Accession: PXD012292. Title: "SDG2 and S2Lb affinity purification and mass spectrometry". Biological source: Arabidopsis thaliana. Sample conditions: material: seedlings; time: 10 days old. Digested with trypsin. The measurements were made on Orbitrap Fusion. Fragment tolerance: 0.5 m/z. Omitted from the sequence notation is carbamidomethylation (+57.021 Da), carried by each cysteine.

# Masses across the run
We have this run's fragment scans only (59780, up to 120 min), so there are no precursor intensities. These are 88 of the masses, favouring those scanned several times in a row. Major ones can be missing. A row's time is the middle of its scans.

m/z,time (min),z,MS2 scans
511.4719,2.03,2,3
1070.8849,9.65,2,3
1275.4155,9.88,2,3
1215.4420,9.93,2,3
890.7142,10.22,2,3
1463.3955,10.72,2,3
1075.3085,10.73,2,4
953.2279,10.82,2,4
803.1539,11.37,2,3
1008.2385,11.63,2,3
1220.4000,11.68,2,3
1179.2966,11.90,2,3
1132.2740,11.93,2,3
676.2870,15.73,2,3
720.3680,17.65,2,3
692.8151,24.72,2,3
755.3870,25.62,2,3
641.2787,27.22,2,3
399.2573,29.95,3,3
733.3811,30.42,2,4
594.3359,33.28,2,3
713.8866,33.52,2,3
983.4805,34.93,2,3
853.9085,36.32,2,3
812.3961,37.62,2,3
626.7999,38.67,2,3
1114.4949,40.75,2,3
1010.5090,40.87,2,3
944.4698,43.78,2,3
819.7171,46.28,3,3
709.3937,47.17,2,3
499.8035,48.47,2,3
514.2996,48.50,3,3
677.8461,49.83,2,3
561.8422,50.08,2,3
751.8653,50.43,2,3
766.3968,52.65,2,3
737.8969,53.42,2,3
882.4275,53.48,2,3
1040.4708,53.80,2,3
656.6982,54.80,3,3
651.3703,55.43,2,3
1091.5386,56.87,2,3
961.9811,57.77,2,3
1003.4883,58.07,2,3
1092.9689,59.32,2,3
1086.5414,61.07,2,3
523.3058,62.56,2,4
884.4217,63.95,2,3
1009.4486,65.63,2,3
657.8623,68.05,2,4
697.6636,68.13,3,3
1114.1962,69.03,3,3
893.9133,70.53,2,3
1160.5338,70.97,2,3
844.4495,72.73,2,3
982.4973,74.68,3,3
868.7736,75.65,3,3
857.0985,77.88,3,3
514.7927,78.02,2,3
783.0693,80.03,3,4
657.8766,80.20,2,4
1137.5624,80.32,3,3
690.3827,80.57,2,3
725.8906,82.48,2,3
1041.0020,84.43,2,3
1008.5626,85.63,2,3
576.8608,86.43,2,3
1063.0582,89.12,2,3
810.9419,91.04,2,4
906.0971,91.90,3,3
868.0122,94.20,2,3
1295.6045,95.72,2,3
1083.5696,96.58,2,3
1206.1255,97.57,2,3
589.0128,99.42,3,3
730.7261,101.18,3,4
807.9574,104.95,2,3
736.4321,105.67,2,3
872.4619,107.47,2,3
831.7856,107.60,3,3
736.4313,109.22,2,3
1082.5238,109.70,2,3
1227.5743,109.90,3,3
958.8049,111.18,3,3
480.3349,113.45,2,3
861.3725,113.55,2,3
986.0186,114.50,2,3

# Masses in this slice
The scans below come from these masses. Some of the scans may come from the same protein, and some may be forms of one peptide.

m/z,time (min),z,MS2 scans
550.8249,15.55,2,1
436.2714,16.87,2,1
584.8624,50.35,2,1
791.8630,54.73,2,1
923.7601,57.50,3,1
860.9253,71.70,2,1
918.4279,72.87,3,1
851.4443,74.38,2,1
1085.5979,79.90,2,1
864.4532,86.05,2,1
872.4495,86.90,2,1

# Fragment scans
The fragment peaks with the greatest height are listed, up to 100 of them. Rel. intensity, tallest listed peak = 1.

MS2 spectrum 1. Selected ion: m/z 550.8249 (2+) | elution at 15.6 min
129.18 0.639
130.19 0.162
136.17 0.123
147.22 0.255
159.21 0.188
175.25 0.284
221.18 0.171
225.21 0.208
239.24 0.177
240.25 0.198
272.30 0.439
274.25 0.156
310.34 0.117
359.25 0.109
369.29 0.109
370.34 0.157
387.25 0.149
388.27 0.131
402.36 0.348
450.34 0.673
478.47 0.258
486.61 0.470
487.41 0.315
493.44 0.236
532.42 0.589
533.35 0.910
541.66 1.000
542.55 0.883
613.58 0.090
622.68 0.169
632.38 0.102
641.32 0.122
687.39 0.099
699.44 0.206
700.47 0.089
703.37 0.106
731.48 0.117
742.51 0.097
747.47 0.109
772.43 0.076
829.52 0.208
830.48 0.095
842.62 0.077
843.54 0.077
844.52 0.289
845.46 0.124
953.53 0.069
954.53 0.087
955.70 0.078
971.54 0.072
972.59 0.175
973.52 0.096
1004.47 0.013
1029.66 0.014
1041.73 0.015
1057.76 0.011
Identified fragments:
* 541.66 = precursor-H2O^2
* 129.18 = y1-H2O
* 402.36 = y3
* 844.52 = y7
* 147.22 = y1
* 699.44 = b6
* 240.25 = b2-NH3
* 239.24 = b2-H2O
* 972.59 = y8
* 370.34 = b3
* 845.46 = y7 M+1
* 731.48 = y6
* 632.38 = y5
* 973.52 = y8 M+1
* 700.47 = b6 M+1
* 954.53 = b8
Candidate peptides:
* KQLVDDVRK: 0.99
Source protein: 6-phosphogluconate dehydrogenase, decarboxylating 2 (PGD2, Q9FWA3)

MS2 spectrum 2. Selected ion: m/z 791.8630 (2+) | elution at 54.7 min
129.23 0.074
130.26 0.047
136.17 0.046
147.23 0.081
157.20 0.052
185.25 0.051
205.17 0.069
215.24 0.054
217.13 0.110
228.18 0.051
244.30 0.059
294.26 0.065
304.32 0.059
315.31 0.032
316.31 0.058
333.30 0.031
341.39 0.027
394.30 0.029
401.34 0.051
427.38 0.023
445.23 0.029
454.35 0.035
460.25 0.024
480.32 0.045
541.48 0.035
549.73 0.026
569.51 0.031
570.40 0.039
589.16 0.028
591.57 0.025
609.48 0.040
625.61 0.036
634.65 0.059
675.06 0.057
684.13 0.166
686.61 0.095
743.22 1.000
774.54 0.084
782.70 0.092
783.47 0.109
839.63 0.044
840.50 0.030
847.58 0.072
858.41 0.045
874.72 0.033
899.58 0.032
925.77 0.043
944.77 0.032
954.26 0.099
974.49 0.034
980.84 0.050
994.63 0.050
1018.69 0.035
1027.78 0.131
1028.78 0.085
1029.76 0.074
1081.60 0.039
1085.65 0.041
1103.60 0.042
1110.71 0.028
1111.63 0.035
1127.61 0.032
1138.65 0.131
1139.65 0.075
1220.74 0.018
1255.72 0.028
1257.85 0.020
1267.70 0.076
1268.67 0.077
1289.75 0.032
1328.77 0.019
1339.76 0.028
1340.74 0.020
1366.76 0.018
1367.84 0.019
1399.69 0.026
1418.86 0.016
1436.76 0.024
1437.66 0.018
Identified fragments:
* 684.13 = y11^2
* 1138.65 = y9
* 217.13 = b2
* 782.70 = precursor-H2O^2
* 147.23 = y1
* 1267.70 = y10
* 1139.65 = y9 M+1
* 129.23 = y1-H2O
* 847.58 = y6
* 294.26 = y2
* 316.31 = b3
* 994.63 = y7
* 480.32 = y3
* 1103.60 = b10
* 1085.65 = b10-H2O
* 609.48 = y4
* 1081.60 = y8
* 541.48 = y8^2
* 974.49 = b9
* 1289.75 = b11
* 445.23 = b4
* 1436.76 = b12
* 427.38 = b4-H2O
* 1437.66 = b12 M+1
* 1366.76 = y11
Candidate peptides:
* TDVEGSFHTEWFK: 0.99
Source protein: 6-phosphogluconate dehydrogenase, decarboxylating 2 (PGD2, Q9FWA3)

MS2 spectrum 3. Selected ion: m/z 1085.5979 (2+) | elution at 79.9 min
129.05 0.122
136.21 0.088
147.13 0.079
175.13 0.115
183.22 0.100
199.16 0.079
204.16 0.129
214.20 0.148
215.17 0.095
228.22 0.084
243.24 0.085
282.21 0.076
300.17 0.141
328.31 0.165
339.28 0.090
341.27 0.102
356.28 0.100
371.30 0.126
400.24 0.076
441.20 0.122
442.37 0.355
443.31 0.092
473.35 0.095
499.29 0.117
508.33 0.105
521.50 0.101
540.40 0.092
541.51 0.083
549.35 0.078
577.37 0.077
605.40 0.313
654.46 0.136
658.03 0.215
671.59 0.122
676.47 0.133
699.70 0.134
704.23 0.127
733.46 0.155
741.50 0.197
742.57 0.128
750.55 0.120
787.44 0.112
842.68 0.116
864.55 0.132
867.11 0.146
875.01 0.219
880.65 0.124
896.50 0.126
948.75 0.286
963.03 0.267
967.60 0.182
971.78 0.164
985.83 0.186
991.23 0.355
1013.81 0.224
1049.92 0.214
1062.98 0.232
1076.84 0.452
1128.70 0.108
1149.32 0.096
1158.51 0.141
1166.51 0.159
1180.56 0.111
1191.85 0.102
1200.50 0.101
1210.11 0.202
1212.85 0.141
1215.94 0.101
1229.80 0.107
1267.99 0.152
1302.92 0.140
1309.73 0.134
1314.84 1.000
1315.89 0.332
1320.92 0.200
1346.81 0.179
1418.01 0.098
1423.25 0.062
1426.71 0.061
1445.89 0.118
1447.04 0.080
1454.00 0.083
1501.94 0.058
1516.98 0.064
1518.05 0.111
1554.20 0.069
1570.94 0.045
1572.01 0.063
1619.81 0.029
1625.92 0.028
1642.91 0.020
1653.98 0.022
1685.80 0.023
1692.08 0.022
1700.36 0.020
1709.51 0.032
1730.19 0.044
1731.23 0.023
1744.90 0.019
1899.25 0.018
Identified fragments:
* 1076.84 = precursor-H2O^2
* 442.37 = y4
* 1346.81 = y12
* 328.31 = b3 or y3-NH3
* 214.20 = b2
* 300.17 = a3
* 654.46 = b6
* 441.20 = b4
* 1445.89 = y13
* 443.31 = y4 M+1
* 136.21 = Imm-Y
* 228.22 = y2-H2O
* 1447.04 = y13 M+1
* 147.13 = y1
* 1516.98 = y14
* 1730.19 = y16
* 1731.23 = y16 M+1
Candidate peptides:
* NVNINVAVQTENGLYVPVVK: 0.99
Source protein: Dihydrolipoyllysine-residue acetyltransferase component 2 of pyruvate dehydrogenase complex, mitochondrial (At3g13930, Q8RWN9) (or a close relative)

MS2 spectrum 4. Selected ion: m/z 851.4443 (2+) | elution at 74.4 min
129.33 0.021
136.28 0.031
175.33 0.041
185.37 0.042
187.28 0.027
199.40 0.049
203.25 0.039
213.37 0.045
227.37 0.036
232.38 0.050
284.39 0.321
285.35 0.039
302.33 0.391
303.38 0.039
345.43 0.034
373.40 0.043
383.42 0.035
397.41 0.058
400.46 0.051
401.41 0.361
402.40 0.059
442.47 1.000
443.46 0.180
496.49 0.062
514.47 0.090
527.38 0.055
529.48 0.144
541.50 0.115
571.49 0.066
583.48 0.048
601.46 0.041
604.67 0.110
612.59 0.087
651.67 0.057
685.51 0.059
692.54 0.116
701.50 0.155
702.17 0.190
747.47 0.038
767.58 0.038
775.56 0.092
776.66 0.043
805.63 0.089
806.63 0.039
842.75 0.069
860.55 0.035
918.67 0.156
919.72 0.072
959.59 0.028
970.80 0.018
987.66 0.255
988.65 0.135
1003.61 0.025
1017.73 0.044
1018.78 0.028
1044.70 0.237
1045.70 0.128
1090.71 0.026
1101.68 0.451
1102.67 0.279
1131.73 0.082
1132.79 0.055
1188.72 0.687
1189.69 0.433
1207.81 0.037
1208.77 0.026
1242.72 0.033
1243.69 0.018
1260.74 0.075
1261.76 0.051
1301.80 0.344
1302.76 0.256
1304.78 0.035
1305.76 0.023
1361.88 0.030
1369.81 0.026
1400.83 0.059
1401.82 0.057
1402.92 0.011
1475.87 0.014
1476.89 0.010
Identified fragments:
* 442.47 = y4
* 1188.72 = y12
* 1101.68 = y11
* 1189.69 = y12 M+1
* 302.33 = b3
* 401.41 = b4
* 1301.80 = y13
* 284.39 = b3-H2O
* 1102.67 = y11 M+1
* 1302.76 = y13 M+1
* 987.66 = y9
* 1044.70 = y10
* 443.46 = y4 M+1
* 988.65 = y9 M+1
* 1045.70 = y10 M+1
* 541.50 = y5
* 775.56 = y7
* 514.47 = b5
* 612.59 = y6
* 1260.74 = b13
* 842.75 = precursor-H2O^2
* 496.49 = b5-H2O
* 402.40 = b4 M+1
* 1400.83 = y14
* 1401.82 = y14 M+1
* 651.67 = y13^2
* 1261.76 = b13 M+1
* 232.38 = y2
* 583.48 = b6-H2O
* 776.66 = y7 M+1
* 373.40 = a4
* 601.46 = b6
* 203.25 = b2
* 383.42 = b4-H2O
* 345.43 = y3
* 1242.72 = b13-H2O
* 136.28 = Imm-Y
* 1090.71 = b11
Candidate peptides:
* DSVVLSGGPDYAVPLGR: 0.99
Source protein: Peroxidase 12 (PER12, Q96520)

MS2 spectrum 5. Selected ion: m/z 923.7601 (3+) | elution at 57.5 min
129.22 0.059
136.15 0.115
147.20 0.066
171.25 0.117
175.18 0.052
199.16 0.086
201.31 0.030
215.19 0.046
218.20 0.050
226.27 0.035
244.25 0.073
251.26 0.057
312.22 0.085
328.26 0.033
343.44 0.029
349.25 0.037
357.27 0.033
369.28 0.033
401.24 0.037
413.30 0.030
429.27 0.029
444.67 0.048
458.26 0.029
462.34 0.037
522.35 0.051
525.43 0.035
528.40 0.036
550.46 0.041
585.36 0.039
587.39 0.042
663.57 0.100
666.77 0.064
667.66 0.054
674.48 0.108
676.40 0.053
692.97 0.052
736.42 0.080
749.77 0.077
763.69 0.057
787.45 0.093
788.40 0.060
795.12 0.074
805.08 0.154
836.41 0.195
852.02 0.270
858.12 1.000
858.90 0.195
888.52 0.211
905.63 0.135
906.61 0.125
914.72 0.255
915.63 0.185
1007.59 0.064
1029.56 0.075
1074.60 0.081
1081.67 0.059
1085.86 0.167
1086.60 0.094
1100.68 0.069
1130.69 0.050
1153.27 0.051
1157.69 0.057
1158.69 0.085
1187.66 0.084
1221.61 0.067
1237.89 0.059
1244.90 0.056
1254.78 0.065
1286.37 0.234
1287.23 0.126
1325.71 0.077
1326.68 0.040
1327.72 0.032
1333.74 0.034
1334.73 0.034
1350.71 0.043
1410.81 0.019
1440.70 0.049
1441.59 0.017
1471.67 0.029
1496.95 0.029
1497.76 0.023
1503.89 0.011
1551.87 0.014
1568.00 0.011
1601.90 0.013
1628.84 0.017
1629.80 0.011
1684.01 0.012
Identified fragments:
* 858.12 = y23^3
* 1286.37 = y23^2
* 888.52 = y7
* 171.25 = a2
* 136.15 = Imm-Y
* 674.48 = y5
* 787.45 = y6
* 199.16 = b2
* 1158.69 = y20^2
* 312.22 = y2
* 1074.60 = y9
* 736.42 = y12^2
* 1221.61 = y10
* 788.40 = y6 M+1
* 1081.67 = y18^2
* 175.18 = y1
* 587.39 = y4
* 1471.67 = y12
Candidate peptides:
* VVPGTGPDQYNVASYM(+15.99)SVTLSCDHR: 0.99
Source protein: Dihydrolipoyllysine-residue acetyltransferase component 2 of pyruvate dehydrogenase complex, mitochondrial (At3g13930, Q8RWN9)

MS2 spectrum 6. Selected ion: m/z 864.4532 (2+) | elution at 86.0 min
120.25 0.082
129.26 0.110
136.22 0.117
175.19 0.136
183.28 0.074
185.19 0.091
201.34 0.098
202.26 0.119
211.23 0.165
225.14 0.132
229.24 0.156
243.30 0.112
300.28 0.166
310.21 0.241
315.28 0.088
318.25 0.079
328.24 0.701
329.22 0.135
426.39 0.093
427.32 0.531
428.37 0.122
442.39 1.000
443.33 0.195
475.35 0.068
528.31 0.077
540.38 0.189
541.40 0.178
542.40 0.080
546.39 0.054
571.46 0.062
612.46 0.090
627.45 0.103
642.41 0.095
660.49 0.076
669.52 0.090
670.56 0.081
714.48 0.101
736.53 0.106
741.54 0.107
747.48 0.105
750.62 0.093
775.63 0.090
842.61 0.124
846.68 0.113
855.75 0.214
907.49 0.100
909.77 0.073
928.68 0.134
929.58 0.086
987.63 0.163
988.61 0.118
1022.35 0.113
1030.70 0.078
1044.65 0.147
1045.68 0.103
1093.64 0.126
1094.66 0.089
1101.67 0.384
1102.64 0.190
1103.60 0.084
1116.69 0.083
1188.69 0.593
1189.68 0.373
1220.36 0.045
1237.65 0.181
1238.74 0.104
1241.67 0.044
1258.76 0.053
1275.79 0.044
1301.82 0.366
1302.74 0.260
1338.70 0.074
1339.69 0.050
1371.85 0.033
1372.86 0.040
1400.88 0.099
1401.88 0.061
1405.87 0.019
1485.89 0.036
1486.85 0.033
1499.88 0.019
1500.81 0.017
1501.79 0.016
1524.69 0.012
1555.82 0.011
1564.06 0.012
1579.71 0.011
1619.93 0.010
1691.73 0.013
Relative to scan 4, this peptide measures about 26.02 Da heavier. The peaks in common include that scan's y6, y7, y9, y10, y11, y12, y13 and y14. Shifted by that mass: that scan's b2 to 229.24, b3 to 328.24, b4 to 427.32, b5 to 540.38, b6 to 627.45.
Identified fragments:
* 442.39 = y4
* 328.24 = b3
* 1188.69 = y12
* 427.32 = b4
* 1101.67 = y11
* 1189.68 = y12 M+1
* 1301.82 = y13
* 1302.74 = y13 M+1
* 310.21 = b3-H2O
* 855.75 = precursor-H2O^2
* 443.33 = y4 M+1
* 1102.64 = y11 M+1
* 540.38 = b5
* 541.40 = y5
* 300.28 = a3
* 211.23 = b2-H2O
* 987.63 = y9
* 229.24 = b2
* 1044.65 = y10
* 175.19 = y1
* 428.37 = b4 M+1
* 988.61 = y9 M+1
* 136.22 = Imm-Y
* 741.54 = b8
* 627.45 = b6
* 1045.68 = y10 M+1
* 1400.88 = y14
* 642.41 = y13-H2O^2
* 750.62 = y15^2
* 775.63 = y7
* 612.46 = y6
* 1116.69 = b11
* 1401.88 = y14 M+1
* 1258.76 = a13
* 1499.88 = y15
* 1500.81 = y15 M+1
Candidate peptides:
* (+26.02)-DSVVLSGGPDYAVPLGR: 0.85
* anything else: 0.15
Source protein: Peroxidase 12 (PER12, Q96520)

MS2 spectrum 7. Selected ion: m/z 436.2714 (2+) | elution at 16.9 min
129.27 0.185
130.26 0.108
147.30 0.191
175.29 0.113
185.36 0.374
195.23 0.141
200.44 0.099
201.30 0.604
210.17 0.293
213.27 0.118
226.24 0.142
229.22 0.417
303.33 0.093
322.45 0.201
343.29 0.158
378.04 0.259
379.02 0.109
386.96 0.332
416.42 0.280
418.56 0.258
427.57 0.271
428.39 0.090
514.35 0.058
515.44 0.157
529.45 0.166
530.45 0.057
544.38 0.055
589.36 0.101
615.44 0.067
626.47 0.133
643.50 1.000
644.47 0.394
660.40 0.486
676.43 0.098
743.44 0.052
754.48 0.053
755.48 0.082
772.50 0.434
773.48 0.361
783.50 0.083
Identified fragments:
* 643.50 = y5
* 201.30 = a2
* 772.50 = y6
* 229.22 = b2
* 644.47 = y5 M+1
* 386.96 = y6^2
* 416.42 = y3
* 427.57 = precursor-H2O^2
* 322.45 = y5^2
* 147.30 = y1
* 129.27 = y1-H2O
* 529.45 = y4
* 343.29 = b3
* 626.47 = y5-NH3
* 303.33 = y2
* 530.45 = y4 M+1
* 754.48 = y6-H2O
Candidate peptides:
* VENIIRK: 0.95
Source protein: Peroxidase 12 (PER12, Q96520)

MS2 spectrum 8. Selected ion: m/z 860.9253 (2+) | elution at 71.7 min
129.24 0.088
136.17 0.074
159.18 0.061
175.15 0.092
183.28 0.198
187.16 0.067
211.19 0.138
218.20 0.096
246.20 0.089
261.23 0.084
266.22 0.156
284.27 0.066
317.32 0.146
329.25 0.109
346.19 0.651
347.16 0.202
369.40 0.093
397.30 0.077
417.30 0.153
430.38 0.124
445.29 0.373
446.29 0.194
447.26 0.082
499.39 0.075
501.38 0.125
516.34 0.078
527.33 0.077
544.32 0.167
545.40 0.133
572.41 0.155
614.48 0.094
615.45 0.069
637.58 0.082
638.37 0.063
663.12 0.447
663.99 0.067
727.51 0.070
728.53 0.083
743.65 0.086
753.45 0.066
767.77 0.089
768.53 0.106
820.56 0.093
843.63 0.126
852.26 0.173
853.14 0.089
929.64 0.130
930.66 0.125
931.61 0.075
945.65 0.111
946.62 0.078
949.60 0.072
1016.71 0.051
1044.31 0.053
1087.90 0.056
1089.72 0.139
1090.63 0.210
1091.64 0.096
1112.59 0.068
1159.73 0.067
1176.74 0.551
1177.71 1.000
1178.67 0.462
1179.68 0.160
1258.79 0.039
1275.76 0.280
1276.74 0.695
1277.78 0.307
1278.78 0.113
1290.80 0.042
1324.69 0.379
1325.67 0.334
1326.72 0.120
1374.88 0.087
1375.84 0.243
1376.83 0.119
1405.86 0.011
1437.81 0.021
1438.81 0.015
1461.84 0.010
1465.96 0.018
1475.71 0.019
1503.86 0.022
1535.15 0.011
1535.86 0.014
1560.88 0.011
Identified fragments: no ion series assigned
Candidate peptides: unassigned

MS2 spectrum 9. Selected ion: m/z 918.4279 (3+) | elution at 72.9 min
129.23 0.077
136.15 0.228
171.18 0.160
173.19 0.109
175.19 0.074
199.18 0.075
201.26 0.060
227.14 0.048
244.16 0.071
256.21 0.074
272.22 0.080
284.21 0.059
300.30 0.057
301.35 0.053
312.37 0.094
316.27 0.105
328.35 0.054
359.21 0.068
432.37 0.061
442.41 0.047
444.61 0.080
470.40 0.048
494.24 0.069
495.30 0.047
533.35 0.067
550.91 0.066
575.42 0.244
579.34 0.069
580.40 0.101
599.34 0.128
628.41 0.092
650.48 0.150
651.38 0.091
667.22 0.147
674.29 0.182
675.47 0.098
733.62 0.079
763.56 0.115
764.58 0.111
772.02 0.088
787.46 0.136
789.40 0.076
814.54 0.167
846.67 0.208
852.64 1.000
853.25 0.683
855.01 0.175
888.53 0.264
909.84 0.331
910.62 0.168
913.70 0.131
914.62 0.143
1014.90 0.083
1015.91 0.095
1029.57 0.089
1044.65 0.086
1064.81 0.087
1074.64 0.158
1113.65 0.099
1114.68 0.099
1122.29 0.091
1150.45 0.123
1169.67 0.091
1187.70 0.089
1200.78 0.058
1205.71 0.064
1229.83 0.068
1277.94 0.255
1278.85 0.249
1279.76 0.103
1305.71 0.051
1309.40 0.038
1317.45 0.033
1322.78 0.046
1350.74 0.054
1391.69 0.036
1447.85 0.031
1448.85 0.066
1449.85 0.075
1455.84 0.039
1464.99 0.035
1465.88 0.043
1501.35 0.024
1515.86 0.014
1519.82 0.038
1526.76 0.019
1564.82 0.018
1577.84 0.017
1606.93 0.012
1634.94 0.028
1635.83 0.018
Against scan 5, this peptide measures about 16.00 Da lighter. Shared peaks include scan 5's b2, y1, y2, y5, y6, y7 and y9. Moved by the same mass, divided by the ion's charge: that scan's y10 to 1205.71, y12 to 1455.84, y20^2 to 1150.45, y23^3 to 852.64.
Identified fragments:
* 852.64 = y23^3
* 888.53 = y7
* 136.15 = Imm-Y
* 674.29 = y5
* 171.18 = a2
* 1074.64 = y9
* 787.46 = y6
* 1150.45 = y20^2
* 580.40 = a7
* 675.47 = y5 M+1
* 1015.91 = y17^2
* 312.37 = y2
* 1122.29 = y19^2
* 1187.70 = y10-H2O
* 1064.81 = y18-H2O^2
* 199.18 = b2
* 175.19 = y1
* 1229.83 = y22^2
* 1205.71 = y10
* 1350.74 = y11-H2O
* 1455.84 = y12
* 1526.76 = y13
Candidate peptides:
* VVPGTGPDQYNVASYMSVTLSCDHR: 0.99
Source protein: Dihydrolipoyllysine-residue acetyltransferase component 2 of pyruvate dehydrogenase complex, mitochondrial (At3g13930, Q8RWN9)

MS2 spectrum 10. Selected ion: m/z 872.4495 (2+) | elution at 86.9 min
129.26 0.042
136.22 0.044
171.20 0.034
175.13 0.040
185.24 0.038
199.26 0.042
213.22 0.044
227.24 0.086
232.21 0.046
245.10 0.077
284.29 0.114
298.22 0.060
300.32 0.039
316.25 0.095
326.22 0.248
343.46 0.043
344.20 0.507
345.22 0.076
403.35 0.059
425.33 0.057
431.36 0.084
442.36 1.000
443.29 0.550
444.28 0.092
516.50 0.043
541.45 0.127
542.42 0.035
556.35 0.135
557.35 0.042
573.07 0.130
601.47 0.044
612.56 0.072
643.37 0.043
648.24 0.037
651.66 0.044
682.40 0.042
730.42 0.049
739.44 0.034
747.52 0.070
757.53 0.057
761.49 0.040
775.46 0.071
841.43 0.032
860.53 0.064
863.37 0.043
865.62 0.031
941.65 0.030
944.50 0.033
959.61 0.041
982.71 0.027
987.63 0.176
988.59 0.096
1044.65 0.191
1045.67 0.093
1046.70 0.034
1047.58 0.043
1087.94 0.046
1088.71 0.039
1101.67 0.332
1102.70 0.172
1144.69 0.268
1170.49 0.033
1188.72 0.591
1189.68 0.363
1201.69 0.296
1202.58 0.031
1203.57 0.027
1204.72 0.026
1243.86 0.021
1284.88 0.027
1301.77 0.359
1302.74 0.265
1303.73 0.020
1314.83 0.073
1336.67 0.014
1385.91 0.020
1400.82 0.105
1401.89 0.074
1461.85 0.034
Relative to scan 4, this peptide measures about 42.01 Da heavier. Recurring here: scan 4's y6, y7, y9, y10, y11, y12, y13 and y14. Shifted by that mass: that scan's b2 to 245.10, b3 to 344.20, b5 to 556.35, b6 to 643.37, b13 to 1302.74.
Identified fragments:
* 442.36 = y4
* 1188.72 = y12
* 344.20 = b3
* 1189.68 = y12 M+1
* 1301.77 = y13
* 1101.67 = y11
* 1302.74 = b13
* 326.22 = b3-H2O
* 1044.65 = y10
* 987.63 = y9
* 1102.70 = y11 M+1
* 556.35 = b5
* 541.45 = y5
* 1400.82 = y14
* 988.59 = y9 M+1
* 316.25 = a3
* 1045.67 = y10 M+1
* 227.24 = b2-H2O
* 245.10 = b2
* 1401.89 = y14 M+1
* 612.56 = y6
* 775.46 = y7
* 232.21 = y2
* 136.22 = Imm-Y
* 643.37 = b6
* 557.35 = b5 M+1
* 682.40 = b7-H2O
* 175.13 = y1
* 542.42 = y5 M+1
* 739.44 = b8-H2O
* 1303.73 = b13 M+1
Candidate peptides:
* (+42.01)-DSVVLSGGPDYAVPLGR: 0.80
* anything else: 0.20
Source protein: Peroxidase 12 (PER12, Q96520), if the peptide is right

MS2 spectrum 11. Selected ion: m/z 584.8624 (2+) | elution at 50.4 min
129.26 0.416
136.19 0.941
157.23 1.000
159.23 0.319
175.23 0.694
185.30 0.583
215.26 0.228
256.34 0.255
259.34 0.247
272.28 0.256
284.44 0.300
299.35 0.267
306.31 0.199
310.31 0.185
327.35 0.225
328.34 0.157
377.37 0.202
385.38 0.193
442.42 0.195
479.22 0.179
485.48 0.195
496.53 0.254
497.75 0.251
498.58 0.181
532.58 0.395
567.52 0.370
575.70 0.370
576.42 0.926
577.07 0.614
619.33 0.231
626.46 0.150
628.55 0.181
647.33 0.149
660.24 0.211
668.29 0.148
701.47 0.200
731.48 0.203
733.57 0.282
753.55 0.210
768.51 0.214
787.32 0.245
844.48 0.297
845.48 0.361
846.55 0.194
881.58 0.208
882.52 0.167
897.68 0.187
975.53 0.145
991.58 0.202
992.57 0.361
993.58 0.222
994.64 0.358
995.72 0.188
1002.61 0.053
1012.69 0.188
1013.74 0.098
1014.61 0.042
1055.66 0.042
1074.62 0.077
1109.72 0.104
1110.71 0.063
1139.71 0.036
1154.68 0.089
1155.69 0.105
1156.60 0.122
Identified fragments:
* 157.23 = y1-H2O
* 175.23 = y1
* 129.26 = a1
* 575.70 = precursor-H2O^2
* 994.64 = b10
* 272.28 = b2
* 768.51 = b8
* 881.58 = b9
* 442.42 = b4
* 385.38 = b3
* 995.72 = b10 M+1
* 1012.69 = y10
* 897.68 = y9
* 626.46 = b6
* 1013.74 = y10 M+1
Candidate peptides:
* RDIGLAAAILR: 0.99
Source protein: Peroxidase 12 (PER12, Q96520)

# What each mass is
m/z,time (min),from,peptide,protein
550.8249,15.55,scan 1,KQLVDDVRK,PGD2
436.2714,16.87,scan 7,VENIIRK,PER12
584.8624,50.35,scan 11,RDIGLAAAILR,PER12
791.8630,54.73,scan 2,TDVEGSFHTEWFK,PGD2
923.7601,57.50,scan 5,VVPGTGPDQYNVASYM(+15.99)SVTLSCDHR,At3g13930
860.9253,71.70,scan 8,unknown,-
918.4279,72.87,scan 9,VVPGTGPDQYNVASYMSVTLSCDHR,At3g13930
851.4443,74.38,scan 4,DSVVLSGGPDYAVPLGR,PER12
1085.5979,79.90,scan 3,NVNINVAVQTENGLYVPVVK,At3g13930 (or a close relative)
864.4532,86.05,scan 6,(+26.02)-DSVVLSGGPDYAVPLGR,PER12
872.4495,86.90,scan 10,(+42.01)-DSVVLSGGPDYAVPLGR (uncertain),"PER12, if the peptide is right"

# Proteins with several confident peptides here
- Scans 1 and 2: 2 peptides of 6-phosphogluconate dehydrogenase, decarboxylating 2 (PGD2, Q9FWA3). These scans cover residues 326-334 and 467-479 of its 486 residues.
- Scans 3, 5 and 9: 2 peptides of Dihydrolipoyllysine-residue acetyltransferase component 2 of pyruvate dehydrogenase complex, mitochondrial (At3g13930, Q8RWN9). These scans cover residues 399-418 and 489-513 of its 539 residues. 1 of the peptides could also come from a close relative.
- Scans 4, 6, 7 and 11: 3 peptides of Peroxidase 12 (PER12, Q96520). These scans cover residues 56-62, 70-80 and 150-166 of its 358 residues. Scan 10 may belong here too.